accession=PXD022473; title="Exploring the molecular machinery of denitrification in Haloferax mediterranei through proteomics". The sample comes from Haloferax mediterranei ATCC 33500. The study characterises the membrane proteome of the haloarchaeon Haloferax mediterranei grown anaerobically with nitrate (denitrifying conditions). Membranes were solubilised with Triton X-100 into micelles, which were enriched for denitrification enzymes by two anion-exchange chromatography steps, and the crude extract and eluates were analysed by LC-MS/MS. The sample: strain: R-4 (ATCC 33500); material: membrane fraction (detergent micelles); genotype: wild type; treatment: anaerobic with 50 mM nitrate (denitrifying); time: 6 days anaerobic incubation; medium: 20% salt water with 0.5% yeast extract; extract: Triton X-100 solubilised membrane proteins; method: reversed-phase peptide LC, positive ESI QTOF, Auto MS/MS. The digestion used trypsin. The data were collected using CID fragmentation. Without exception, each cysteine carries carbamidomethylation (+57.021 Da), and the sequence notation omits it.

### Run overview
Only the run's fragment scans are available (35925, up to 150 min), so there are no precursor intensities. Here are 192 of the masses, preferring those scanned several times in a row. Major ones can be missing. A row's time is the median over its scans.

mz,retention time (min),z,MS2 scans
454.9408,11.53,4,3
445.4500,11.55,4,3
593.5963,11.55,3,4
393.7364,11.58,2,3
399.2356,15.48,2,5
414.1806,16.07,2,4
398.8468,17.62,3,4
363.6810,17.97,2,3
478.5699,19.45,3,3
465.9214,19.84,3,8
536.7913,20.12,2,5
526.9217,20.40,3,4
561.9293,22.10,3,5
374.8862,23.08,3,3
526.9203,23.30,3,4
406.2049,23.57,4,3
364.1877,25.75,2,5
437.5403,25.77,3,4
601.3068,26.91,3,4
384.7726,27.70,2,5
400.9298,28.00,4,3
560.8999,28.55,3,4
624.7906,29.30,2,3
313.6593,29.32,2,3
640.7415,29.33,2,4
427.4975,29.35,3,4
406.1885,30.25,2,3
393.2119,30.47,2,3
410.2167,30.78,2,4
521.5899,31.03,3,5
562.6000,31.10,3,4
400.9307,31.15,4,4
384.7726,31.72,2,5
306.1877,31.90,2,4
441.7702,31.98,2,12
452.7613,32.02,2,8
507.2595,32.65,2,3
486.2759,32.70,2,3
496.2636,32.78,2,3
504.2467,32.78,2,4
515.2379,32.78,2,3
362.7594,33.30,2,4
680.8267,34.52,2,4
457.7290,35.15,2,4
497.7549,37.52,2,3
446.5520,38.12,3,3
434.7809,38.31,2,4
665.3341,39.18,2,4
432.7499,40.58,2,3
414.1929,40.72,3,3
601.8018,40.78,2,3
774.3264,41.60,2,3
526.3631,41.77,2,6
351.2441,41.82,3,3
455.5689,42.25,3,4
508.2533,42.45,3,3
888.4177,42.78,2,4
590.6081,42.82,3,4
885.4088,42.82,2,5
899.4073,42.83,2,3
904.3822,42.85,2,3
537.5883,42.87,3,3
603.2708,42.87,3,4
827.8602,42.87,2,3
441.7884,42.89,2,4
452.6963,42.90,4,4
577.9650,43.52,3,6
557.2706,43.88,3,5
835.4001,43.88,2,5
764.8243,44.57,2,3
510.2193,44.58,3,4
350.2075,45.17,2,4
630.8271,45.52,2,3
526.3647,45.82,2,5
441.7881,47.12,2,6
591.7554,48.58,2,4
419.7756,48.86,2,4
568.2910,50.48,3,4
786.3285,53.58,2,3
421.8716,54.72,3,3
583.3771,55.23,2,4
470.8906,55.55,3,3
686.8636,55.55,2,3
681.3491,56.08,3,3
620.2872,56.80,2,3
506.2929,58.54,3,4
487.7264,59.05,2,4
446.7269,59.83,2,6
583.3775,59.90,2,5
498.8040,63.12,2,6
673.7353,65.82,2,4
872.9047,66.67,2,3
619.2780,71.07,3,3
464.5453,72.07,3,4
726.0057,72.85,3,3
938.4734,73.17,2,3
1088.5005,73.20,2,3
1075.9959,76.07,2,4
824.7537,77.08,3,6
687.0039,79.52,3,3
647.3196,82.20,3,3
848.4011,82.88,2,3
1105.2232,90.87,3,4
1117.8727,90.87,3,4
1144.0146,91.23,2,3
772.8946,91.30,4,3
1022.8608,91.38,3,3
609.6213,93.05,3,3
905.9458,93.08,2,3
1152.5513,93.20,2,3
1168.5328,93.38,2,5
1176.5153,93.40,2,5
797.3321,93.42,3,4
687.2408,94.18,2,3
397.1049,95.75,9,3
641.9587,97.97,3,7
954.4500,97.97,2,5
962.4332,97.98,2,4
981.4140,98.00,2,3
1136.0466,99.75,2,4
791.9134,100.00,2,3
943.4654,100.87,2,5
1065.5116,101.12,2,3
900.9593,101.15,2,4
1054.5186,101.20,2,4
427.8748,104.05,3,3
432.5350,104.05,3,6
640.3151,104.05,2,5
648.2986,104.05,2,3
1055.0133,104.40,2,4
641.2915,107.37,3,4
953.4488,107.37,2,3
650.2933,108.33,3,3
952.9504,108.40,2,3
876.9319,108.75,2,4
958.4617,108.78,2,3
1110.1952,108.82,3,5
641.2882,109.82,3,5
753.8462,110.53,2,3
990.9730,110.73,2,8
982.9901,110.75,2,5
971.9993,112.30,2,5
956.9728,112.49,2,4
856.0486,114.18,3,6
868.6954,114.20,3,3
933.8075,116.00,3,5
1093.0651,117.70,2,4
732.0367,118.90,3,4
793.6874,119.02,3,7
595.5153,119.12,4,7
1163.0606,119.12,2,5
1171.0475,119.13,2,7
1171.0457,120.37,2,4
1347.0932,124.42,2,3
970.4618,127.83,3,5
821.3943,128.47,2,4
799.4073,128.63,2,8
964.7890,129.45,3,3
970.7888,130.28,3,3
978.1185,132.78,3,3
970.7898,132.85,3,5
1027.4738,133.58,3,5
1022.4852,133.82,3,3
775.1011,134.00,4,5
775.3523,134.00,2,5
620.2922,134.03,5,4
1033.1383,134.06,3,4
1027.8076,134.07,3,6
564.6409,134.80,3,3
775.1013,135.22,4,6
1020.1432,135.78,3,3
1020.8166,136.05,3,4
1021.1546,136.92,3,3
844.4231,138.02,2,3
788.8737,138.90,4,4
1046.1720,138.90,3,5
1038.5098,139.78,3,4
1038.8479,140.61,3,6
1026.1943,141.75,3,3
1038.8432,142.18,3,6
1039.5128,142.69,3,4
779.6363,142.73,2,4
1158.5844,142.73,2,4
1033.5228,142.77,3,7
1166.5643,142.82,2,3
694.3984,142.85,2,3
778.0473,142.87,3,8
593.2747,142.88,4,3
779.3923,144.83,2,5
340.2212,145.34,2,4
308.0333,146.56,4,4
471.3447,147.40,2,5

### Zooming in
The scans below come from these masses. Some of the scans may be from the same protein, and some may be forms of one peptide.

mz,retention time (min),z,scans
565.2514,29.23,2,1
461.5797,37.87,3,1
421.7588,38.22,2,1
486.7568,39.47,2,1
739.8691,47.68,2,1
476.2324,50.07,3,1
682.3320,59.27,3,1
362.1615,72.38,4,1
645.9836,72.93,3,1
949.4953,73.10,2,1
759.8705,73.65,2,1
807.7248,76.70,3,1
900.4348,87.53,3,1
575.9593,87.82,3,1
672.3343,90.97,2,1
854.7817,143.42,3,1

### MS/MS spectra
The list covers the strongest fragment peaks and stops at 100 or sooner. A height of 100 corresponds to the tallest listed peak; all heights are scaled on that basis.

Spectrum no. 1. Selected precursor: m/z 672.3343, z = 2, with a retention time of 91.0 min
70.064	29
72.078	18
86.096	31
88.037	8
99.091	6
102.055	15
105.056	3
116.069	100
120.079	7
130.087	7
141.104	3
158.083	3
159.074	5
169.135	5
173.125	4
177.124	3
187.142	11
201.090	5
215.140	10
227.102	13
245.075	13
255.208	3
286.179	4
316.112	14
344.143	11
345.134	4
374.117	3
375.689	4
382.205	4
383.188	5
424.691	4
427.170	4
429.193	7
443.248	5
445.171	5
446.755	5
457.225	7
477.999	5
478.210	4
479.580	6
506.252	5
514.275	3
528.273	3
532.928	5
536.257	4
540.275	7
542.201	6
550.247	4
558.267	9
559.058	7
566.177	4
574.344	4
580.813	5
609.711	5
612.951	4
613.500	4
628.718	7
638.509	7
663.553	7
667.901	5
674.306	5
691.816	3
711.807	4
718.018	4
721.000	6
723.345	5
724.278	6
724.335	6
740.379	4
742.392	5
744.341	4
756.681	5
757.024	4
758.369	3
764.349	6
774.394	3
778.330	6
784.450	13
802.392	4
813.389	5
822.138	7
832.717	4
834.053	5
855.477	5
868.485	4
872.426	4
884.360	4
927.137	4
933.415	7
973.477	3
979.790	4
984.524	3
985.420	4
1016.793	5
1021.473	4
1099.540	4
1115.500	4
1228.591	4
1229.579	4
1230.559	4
Assigned peaks: 86.10 [immonium L/I] | 88.04 [immonium D] | 120.08 [immonium F] | 130.09 [y1-NH3] | 344.14 [b3] | 457.23 [b4] | 528.27 [y4] | 558.27 [y10++] | 1230.56 [y11]
Sequences that fit: {"IDDLSNGTFYAK": "strong"}
Source protein: Bifunctional nuclease family protein (HFX_1613, I3R509)

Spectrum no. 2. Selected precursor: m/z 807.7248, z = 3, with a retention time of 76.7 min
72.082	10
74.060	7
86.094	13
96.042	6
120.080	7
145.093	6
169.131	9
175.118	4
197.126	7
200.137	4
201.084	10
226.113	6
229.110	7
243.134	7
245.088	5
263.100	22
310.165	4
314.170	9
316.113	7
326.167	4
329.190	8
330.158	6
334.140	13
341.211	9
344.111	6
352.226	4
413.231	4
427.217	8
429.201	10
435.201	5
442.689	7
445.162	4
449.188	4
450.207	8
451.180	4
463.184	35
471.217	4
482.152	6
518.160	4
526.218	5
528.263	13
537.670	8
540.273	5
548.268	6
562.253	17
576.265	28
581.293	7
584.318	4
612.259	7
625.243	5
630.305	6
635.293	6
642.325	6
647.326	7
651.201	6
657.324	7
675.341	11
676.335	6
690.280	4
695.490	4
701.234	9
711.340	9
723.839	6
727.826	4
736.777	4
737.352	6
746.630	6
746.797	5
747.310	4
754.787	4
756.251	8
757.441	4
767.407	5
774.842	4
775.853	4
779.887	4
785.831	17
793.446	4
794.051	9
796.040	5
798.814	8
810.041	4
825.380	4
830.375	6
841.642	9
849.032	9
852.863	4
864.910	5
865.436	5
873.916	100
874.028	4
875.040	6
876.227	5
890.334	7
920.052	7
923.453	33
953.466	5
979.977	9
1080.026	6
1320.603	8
Assigned peaks: 72.08 [immonium V] | 74.06 [immonium T] | 86.09 [immonium L/I] | 120.08 [immonium F] | 169.13 [int VP-CO] | 175.12 [y1] | 197.13 [int VP] | 201.08 [int AE] | 243.13 [int EI] | 245.09 [b2-H2O] | 263.10 [b2] | 314.17 [int AEI] | 316.11 [int DAE] | 326.17 [int PVE] | 329.19 [y3] | 334.14 [b3] | 427.22 [int PVET] | 463.18 [b4] | 548.27 [a5] | 576.27 [b5] | 657.32 [b6-H2O] | 675.34 [b6] | 711.34 [y13++] | 775.85 [y14++] | 825.38 [y15++] | 864.91 [y16-H2O++] | 873.92 [y16++] | 923.45 [y17++] | 979.98 [y18++] | 1080.03 [y20++] | 1320.60 [y12]
Sequences that fit: {"FDAEIVPVETPDGLVEHDEGPR": "very strong"}
Source protein: acetyl-CoA C-acyltransferase (aca1, I3RB67)

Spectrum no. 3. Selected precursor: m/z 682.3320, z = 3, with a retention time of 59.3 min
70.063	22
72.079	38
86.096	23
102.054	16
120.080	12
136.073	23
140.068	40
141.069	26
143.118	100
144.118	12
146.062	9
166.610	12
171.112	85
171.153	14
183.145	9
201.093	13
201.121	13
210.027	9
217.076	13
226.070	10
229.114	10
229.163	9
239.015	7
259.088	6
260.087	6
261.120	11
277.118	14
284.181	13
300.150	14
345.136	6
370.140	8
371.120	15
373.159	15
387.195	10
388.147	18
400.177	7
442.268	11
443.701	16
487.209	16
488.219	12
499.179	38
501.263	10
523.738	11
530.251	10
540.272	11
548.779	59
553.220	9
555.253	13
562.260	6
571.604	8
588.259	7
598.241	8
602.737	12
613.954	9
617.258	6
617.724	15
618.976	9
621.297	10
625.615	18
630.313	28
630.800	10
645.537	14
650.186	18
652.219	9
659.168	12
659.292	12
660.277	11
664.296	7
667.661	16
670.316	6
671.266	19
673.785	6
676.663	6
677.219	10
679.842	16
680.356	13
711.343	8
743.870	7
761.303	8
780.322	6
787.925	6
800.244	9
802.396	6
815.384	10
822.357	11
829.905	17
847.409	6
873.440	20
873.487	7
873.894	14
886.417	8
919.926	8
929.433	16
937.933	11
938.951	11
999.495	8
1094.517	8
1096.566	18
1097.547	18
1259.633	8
Assigned peaks: 70.06 [immonium P] | 72.08 [immonium V] | 86.10 [immonium L/I] | 102.05 [immonium E] | 136.07 [immonium Y] | 143.12 [a2] | 171.11 [b2] | 260.09 [int SGD] | 300.15 [b3] | 530.25 [y4] | 540.27 [y10-NH3++] | 548.78 [y10++] | 598.24 [b7-H2O] | 621.30 [y11-H2O++] | 630.31 [y11++] | 659.29 [y5] | 676.66 [parent-NH3+++] | 679.84 [y12++] | 743.87 [y14++] | 815.38 [y7] | 829.91 [y16++] | 886.42 [y8] | 929.43 [y18-NH3++] | 937.93 [y18++] | 999.50 [y9] | 1096.57 [y10] | 1259.63 [y11]
Sequences that fit: {"AVESGDGAVYPIAGVEHMSR": "very strong"}
Source protein: acetyl-CoA C-acyltransferase (aca1, I3RB67)

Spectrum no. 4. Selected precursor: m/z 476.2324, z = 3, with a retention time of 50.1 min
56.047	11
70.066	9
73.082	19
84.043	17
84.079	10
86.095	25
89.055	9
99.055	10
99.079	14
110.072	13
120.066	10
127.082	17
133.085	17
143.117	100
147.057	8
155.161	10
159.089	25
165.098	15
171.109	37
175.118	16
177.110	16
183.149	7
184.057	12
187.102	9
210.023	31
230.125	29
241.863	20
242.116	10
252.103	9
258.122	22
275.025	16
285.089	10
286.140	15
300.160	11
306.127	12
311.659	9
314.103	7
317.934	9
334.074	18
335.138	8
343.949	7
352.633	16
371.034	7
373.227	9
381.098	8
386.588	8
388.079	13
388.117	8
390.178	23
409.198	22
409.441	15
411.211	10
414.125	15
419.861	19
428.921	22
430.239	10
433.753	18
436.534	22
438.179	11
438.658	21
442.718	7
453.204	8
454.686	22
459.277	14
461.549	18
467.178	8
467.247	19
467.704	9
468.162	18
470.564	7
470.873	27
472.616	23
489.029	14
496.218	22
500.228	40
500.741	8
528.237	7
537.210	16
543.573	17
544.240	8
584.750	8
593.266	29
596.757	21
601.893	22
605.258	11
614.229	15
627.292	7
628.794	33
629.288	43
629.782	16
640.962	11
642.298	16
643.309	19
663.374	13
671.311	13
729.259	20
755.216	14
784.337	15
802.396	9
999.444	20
Assigned peaks: 84.04 [immonium E-H2O] | 86.10 [immonium L/I] | 110.07 [immonium H] | 143.12 [a2] | 159.09 [immonium W] | 171.11 [b2] | 175.12 [y1] | 442.72 [y7++] | 500.23 [y8++] | 544.24 [int WDEI] | 584.75 [y9-NH3++] | 593.27 [y9++] | 628.79 [y10++] | 642.30 [y5] | 999.44 [y8]
Sequences that fit: {"GIAWDEINEHSR": "strong"}
Source protein: Tryptophan--tRNA ligase (trpS, I3R8P9)

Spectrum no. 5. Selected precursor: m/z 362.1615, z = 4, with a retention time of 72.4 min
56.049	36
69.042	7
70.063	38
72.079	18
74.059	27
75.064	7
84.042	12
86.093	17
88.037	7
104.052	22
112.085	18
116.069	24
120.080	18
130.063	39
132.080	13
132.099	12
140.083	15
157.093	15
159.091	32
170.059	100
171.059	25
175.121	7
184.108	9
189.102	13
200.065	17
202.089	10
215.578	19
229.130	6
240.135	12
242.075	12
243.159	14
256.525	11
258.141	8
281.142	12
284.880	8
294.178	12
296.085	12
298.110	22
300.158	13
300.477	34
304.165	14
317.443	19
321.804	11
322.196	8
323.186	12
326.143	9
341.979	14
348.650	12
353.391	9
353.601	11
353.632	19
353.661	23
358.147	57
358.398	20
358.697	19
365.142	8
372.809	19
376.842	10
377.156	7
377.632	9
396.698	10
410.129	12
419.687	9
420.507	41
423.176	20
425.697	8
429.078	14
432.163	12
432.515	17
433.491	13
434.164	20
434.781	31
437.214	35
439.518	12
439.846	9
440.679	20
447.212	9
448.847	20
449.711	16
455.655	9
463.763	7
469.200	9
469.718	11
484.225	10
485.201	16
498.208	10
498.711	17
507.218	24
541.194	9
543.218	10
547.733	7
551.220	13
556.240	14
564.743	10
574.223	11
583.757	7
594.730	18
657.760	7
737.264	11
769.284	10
Assigned peaks: none made
Sequences that fit: no confident match

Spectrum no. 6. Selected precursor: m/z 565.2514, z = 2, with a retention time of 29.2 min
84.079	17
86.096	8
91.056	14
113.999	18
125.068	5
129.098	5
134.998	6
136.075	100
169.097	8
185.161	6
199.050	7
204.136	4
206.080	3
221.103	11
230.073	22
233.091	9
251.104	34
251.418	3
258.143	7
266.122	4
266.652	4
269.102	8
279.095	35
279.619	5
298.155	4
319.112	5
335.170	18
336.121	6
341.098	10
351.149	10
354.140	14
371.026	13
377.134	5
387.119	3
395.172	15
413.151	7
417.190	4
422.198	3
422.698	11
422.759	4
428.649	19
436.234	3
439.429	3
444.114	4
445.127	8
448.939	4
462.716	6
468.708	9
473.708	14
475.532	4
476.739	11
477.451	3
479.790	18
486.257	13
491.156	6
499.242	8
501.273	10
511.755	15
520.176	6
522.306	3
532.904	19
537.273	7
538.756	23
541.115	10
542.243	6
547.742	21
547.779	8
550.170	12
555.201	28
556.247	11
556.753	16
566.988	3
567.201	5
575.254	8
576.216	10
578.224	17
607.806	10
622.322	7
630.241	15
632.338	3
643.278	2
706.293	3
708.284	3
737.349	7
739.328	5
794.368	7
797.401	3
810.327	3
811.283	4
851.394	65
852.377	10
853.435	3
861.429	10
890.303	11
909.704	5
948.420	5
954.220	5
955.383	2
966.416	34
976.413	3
Assigned peaks: 84.08 [immonium K-NH3] | 86.10 [immonium L/I] | 136.08 [immonium Y] | 204.14 [y2] | 251.10 [a2] | 279.10 [b2] | 335.17 [y3] | 336.12 [b3] | 417.19 [y9-H2O++] | 556.25 [parent-H2O++] | 622.32 [y6] | 708.28 [b7] | 737.35 [y7] | 794.37 [y8] | 851.39 [y9] | 948.42 [y10-H2O] | 966.42 [y10]
Sequences that fit: {"YDGGDSLSMGK": "strong"}
Source protein: acetyl-CoA C-acyltransferase (aca1, I3RB67)

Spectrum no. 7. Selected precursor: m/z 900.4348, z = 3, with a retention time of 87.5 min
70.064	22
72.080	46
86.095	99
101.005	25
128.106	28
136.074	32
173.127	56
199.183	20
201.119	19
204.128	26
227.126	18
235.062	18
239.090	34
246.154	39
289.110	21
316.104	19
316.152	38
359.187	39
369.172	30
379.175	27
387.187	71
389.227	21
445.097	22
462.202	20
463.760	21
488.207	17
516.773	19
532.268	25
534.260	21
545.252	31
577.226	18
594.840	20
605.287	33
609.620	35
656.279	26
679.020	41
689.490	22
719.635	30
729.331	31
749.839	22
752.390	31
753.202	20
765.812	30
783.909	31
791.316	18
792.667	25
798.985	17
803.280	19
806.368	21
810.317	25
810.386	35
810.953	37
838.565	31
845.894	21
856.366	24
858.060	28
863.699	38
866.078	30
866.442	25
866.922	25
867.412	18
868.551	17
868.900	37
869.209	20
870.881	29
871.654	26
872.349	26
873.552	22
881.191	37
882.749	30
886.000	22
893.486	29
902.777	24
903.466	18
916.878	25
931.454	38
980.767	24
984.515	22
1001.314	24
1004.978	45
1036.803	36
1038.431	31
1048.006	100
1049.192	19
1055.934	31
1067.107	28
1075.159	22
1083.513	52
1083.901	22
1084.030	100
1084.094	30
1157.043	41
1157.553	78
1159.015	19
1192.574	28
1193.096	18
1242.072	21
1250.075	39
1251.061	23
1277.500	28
Assigned peaks: 70.06 [immonium P] | 72.08 [immonium V] | 86.10 [immonium L/I] | 136.07 [immonium Y] | 173.13 [a2] | 246.15 [y2] | 316.15 [b3] | 369.17 [b4-H2O] | 387.19 [b4] | 516.77 [y10++] | 534.26 [b5] | 605.29 [b6] | 752.39 [y14++] | 866.44 [y16++] | 867.41 [y24+++] | 1048.01 [y19++] | 1083.51 [y20++] | 1157.04 [y21++] | 1157.55 [y21++ isotope] | 1192.57 [y22++] | 1250.08 [y23++]
Sequences that fit: {"VTDAFASFELDDAERPVVAAAYDAR": "strong"}
Source protein: Tryptophan--tRNA ligase (trpS, I3R8P9)

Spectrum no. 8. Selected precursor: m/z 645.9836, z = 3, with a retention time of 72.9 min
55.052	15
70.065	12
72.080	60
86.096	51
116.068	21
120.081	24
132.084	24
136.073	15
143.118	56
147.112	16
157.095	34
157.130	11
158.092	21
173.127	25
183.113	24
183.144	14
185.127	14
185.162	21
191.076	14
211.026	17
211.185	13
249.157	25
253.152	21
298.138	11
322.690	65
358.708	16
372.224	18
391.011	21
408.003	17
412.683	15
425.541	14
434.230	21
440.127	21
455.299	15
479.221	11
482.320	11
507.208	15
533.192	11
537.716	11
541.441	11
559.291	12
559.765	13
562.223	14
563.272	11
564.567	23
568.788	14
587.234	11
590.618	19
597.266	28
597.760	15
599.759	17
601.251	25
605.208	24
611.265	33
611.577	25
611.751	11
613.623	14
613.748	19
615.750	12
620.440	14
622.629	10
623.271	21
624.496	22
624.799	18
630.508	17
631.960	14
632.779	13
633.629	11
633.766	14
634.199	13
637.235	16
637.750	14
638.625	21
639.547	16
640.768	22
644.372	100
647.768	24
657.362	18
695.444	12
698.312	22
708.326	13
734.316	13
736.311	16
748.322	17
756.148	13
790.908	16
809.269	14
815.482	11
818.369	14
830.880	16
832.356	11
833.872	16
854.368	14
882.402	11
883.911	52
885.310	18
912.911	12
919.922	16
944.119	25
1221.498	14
Assigned peaks: none made
Sequences that fit: unidentified

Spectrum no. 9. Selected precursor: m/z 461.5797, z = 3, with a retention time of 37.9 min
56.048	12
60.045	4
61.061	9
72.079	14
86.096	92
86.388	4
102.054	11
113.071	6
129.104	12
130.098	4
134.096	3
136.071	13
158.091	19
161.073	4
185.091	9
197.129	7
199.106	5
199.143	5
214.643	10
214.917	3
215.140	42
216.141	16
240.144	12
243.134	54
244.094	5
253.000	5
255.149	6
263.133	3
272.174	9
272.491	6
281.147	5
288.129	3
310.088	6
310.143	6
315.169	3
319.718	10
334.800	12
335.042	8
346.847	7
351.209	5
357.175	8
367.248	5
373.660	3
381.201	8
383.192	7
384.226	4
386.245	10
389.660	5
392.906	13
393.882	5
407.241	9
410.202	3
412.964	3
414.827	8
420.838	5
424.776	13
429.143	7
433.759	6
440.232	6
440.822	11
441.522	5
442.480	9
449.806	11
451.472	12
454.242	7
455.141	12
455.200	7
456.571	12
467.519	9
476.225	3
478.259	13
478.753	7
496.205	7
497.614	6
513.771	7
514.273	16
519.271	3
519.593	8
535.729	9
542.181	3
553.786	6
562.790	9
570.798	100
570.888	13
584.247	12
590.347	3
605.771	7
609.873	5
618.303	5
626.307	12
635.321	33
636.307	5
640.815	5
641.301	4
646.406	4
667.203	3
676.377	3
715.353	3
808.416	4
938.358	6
Assigned peaks: 86.10 [immonium L/I] | 102.05 [immonium E] | 158.09 [y1-NH3] | 214.64 [y3++] | 215.14 [a2] | 243.13 [b2] | 244.09 [int EN] | 255.15 [y2-NH3] | 272.17 [y2] | 357.18 [b3] | 384.23 [y6++] | 410.20 [b4-H2O] | 478.26 [y8++] | 513.77 [y9++] | 570.80 [y10++] | 626.31 [y11-H2O++] | 635.32 [y11++]
Sequences that fit: {"LENAGMEPLRPR": "very strong"}
Source protein: Tryptophan--tRNA ligase (trpS, I3R8P9)

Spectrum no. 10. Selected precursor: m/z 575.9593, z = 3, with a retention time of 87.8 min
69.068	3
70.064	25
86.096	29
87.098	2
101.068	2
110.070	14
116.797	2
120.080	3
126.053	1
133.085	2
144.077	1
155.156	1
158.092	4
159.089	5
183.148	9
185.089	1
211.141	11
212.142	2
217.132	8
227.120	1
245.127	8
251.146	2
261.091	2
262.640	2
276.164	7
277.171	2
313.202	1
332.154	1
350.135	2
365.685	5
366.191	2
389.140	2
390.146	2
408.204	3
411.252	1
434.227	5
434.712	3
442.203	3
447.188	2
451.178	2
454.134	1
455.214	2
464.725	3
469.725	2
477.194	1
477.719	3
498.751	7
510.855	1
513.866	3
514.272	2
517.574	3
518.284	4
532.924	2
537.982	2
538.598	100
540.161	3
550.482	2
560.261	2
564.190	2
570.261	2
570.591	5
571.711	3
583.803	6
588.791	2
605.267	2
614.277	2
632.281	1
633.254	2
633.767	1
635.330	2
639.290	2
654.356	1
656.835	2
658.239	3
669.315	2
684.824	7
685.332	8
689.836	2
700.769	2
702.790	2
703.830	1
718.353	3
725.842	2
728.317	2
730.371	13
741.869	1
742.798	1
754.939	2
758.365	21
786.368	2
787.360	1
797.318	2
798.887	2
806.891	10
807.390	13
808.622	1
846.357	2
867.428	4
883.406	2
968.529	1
Assigned peaks: 70.06 [immonium P] | 86.10 [immonium L/I] | 87.10 [immonium L/I isotope] | 110.07 [immonium H] | 120.08 [immonium F] | 158.09 [y1-NH3] | 159.09 [immonium W] | 183.15 [a2] | 211.14 [b2] | 217.13 [int PF-CO] | 245.13 [int PF] | 251.15 [int LH] | 276.16 [y2] | 350.14 [int FSD] | 365.69 [y6++] | 434.23 [y7++] | 447.19 [int PFSD] | 455.21 [int PDLE] | 498.75 [b8++] | 518.28 [y4] | 560.26 [b5] | 583.80 [y9++] | 684.82 [y11++] | 685.33 [y11++ isotope] | 725.84 [b12++] | 730.37 [y6] | 758.37 [y12++] | 806.89 [y13++] | 807.39 [y13++ isotope] | 867.43 [y7]
Sequences that fit: {"IPFSDWLHPDLETR": "very strong"}
Source protein: acetyl-CoA C-acyltransferase (aca1, I3RB67)

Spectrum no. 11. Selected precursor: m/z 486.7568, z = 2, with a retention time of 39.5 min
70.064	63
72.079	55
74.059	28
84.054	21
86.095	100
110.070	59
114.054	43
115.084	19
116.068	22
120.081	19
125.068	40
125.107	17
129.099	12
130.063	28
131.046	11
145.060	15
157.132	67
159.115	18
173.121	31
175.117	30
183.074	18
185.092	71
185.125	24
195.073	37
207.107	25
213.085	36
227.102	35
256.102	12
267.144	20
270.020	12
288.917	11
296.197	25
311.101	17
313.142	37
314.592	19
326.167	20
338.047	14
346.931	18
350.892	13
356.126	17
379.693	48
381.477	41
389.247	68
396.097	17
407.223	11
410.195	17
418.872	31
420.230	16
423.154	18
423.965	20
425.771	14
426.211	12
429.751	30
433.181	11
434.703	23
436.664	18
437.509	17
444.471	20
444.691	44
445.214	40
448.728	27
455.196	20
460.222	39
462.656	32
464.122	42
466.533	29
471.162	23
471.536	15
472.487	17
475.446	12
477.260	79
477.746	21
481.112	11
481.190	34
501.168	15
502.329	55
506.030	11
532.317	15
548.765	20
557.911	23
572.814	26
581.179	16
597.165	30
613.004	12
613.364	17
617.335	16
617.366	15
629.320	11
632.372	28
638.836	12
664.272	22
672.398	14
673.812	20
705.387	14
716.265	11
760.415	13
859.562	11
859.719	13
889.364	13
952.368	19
Assigned peaks: 70.06 [immonium P] | 74.06 [immonium T] | 86.10 [immonium L/I] | 175.12 [y1] | 185.09 [a2] | 195.07 [b2-H2O] | 213.09 [b2] | 389.25 [y3] | 420.23 [y7-H2O++] | 471.16 [b4] | 477.75 [parent-H2O++] | 502.33 [y4] | 613.36 [y5-H2O] | 760.42 [y6]
Sequences that fit: {"DPEEITLR": "weak"}
Source protein: AsnC family transcriptional regulator (HFX_6311, I3RB23), if the peptide is right

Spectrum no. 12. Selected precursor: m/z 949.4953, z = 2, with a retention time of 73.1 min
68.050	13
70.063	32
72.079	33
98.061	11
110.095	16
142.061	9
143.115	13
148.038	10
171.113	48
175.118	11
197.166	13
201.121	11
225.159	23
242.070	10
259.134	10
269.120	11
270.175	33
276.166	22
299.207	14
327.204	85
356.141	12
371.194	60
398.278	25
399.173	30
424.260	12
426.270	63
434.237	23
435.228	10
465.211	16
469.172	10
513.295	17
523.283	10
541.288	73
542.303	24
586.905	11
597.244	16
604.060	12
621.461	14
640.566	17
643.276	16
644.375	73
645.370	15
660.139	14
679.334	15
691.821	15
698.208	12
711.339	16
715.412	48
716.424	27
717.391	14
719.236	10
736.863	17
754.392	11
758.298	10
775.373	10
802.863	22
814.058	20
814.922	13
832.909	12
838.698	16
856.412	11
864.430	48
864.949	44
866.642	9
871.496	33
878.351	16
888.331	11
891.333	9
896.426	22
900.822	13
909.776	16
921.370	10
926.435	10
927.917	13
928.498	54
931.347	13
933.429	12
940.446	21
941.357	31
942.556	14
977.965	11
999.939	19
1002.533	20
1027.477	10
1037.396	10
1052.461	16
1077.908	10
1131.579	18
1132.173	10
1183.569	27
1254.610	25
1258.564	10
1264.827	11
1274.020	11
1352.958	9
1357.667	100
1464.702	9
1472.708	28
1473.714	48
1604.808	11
Assigned peaks: 70.06 [immonium P] | 72.08 [immonium V] | 143.12 [a2] | 171.11 [b2] | 175.12 [y1] | 201.12 [int IS] | 276.17 [y2] | 299.21 [a4] | 327.20 [b4] | 371.19 [int VGVD] | 398.28 [a5] | 426.27 [b5] | 434.24 [y4] | 523.28 [b6-H2O] | 541.29 [b6] | 643.28 [int PEEMGV] | 644.38 [y6] | 679.33 [y13++] | 715.41 [y7] | 736.86 [y14++] | 864.43 [y17++] | 871.50 [y9] | 896.43 [b9] | 1002.53 [y10] | 1027.48 [b10] | 1131.58 [y11] | 1183.57 [b12] | 1254.61 [b13] | 1357.67 [y13] | 1472.71 [y14] | 1473.71 [y14 isotope] | 1604.81 [b17-H2O]
Sequences that fit: {"AVVGVDPEEMGVAPISATR": "very strong"}
Source protein: acetyl-CoA C-acyltransferase (aca1, I3RB67)

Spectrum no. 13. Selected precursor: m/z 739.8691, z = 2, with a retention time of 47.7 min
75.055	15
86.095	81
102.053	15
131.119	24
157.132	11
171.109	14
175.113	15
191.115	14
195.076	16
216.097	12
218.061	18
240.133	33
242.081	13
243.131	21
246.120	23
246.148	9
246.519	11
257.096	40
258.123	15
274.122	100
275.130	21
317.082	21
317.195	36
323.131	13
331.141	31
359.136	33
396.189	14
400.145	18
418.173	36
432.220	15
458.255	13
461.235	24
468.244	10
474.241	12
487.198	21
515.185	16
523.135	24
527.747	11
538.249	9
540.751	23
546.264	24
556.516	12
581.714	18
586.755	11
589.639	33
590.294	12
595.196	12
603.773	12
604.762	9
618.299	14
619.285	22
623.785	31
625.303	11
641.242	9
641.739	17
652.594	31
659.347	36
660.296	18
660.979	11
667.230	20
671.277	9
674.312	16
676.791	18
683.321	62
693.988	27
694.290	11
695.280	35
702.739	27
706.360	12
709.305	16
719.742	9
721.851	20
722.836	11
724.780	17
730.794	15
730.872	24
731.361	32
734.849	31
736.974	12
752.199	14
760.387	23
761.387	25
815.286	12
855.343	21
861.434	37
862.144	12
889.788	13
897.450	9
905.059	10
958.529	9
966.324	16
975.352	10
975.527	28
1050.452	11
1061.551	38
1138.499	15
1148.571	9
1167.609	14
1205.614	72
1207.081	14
Assigned peaks: 86.10 [immonium L/I] | 274.12 [b2] | 317.20 [y3] | 331.14 [b3] | 418.17 [b4] | 432.22 [y4] | 487.20 [b5-H2O] | 546.26 [y5] | 590.29 [a6] | 618.30 [b6] | 659.35 [y6] | 674.31 [y13-H2O++] | 683.32 [y13++] | 730.87 [parent-H2O++] | 731.36 [parent-NH3++] | 760.39 [y7] | 861.43 [y8] | 1061.55 [y10] | 1148.57 [y11] | 1205.61 [y12]
Sequences that fit: {"LCGSSLTTLNDAAR": "very strong"}
Source protein: acetyl-CoA C-acyltransferase (aca1, I3RB67)

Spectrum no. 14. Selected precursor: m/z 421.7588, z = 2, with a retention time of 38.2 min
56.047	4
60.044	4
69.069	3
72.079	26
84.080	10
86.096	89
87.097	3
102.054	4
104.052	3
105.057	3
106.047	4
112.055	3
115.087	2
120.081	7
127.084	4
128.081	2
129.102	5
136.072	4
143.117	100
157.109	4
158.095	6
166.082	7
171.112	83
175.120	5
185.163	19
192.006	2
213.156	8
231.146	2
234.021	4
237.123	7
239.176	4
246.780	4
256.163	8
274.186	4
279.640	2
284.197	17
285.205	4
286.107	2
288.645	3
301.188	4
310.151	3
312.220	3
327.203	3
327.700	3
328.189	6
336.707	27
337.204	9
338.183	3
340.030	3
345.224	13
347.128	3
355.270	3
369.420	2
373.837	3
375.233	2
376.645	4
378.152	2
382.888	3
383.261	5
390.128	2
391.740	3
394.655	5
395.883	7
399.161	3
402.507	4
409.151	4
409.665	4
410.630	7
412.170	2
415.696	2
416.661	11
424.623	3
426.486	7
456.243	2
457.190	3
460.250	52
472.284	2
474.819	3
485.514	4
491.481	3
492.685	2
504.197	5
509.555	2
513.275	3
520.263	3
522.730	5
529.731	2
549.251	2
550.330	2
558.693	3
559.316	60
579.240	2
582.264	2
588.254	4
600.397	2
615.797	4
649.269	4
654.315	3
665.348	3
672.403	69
Assigned peaks: 72.08 [immonium V] | 86.10 [immonium L/I] | 143.12 [a2] | 157.11 [y1-H2O] | 158.10 [y1-NH3] | 171.11 [b2] | 175.12 [y1] | 274.19 [y2] | 284.20 [b3] | 327.70 [y6-H2O++] | 328.19 [y6-NH3++] | 336.71 [y6++] | 345.22 [y3] | 355.27 [a4] | 383.26 [b4] | 460.25 [y4] | 559.32 [y5] | 672.40 [y6]
Sequences that fit: {"AVIVDAVR": "very strong"}
Source protein: acetyl-CoA C-acyltransferase (aca1, I3RB67)

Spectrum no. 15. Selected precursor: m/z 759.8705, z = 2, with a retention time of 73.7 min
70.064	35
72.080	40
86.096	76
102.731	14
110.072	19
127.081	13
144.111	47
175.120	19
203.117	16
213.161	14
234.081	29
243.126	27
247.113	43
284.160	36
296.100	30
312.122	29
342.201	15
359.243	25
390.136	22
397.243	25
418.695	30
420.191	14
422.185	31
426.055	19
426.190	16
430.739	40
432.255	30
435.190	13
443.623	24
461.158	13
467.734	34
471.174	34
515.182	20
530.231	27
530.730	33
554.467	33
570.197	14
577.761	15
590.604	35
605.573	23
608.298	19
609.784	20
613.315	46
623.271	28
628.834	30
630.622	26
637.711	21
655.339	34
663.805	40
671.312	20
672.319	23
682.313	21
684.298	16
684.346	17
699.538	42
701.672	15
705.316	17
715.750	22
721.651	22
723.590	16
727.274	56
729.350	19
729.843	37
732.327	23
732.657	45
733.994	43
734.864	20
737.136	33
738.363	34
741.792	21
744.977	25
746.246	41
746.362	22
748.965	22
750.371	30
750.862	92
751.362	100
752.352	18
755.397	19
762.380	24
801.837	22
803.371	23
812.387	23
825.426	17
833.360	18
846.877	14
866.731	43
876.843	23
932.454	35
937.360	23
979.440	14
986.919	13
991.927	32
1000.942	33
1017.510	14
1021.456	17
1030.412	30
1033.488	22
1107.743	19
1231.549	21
Assigned peaks: none made
Sequences that fit: not identified

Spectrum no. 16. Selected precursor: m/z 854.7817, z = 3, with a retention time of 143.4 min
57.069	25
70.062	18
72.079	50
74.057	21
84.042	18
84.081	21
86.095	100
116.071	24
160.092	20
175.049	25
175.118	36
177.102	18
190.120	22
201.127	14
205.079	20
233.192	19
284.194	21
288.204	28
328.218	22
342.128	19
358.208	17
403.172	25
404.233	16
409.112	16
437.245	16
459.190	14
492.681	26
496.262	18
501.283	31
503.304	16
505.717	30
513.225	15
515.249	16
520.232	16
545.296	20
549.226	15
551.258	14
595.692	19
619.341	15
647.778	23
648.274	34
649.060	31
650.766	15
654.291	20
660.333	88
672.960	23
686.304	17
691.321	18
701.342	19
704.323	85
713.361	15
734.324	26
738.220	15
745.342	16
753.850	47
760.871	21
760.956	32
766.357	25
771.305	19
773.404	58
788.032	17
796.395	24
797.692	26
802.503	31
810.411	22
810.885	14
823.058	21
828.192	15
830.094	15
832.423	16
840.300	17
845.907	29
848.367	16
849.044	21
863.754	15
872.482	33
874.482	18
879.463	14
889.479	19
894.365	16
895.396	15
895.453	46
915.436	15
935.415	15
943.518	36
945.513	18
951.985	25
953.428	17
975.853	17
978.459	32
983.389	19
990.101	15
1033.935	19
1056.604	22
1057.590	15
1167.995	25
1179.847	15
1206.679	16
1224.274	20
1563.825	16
Assigned peaks: 70.06 [immonium P] | 72.08 [immonium V] | 84.08 [immonium K-NH3] | 86.10 [immonium L/I] | 175.12 [y1] | 284.19 [int VIA] | 342.13 [int PED] | 545.30 [y5] | 647.78 [b12++] | 648.27 [b12++ isotope] | 660.33 [y6] | 704.32 [b13++] | 745.34 [b14-NH3++] | 753.85 [b14++] | 773.40 [y7] | 810.41 [b15++] | 845.91 [b16++] | 872.48 [y8] | 895.45 [b17++] | 935.42 [b9-H2O] | 943.52 [y9] | 951.99 [b18++] | 953.43 [b9] | 1056.60 [y10]
Sequences that fit: {"KDGGFADVYPEDLVIAVLDALADR": "strong"}
Source protein: acetyl-CoA C-acyltransferase (aca1, I3RB67)

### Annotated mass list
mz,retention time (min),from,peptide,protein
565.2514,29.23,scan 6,YDGGDSLSMGK,aca1
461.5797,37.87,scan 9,LENAGMEPLRPR,trpS
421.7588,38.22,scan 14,AVIVDAVR,aca1
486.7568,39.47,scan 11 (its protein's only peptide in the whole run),DPEEITLR (uncertain),"AsnC family transcriptional regulator (I3RB23), if the peptide is right (rests on one peptide)"
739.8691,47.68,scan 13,LCGSSLTTLNDAAR,aca1
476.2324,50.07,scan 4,GIAWDEINEHSR,trpS
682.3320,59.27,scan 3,AVESGDGAVYPIAGVEHMSR,aca1
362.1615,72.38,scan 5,not assigned,-
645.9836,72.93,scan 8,not assigned,-
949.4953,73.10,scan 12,AVVGVDPEEMGVAPISATR,aca1
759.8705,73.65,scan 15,not assigned,-
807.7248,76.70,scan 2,FDAEIVPVETPDGLVEHDEGPR,aca1
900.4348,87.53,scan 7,VTDAFASFELDDAERPVVAAAYDAR,trpS
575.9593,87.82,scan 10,IPFSDWLHPDLETR,aca1
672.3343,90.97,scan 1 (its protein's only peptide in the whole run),IDDLSNGTFYAK,Bifunctional nuclease family protein (I3R509) (rests on one peptide)
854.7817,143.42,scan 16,KDGGFADVYPEDLVIAVLDALADR,aca1

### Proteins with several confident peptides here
- Scans 2, 3, 6, 10, 12, 13, 14 and 16: 8 peptides of acetyl-CoA C-acyltransferase (aca1, I3RB67). These scans cover residues 8-15, 21-44, 92-150, 186-207 and 268-286 of its 381 residues.
- Scans 4, 7 and 9: 3 peptides of Tryptophan--tRNA ligase (trpS, I3R8P9). These scans cover residues 133-144, 250-274 and 317-328 of its 529 residues.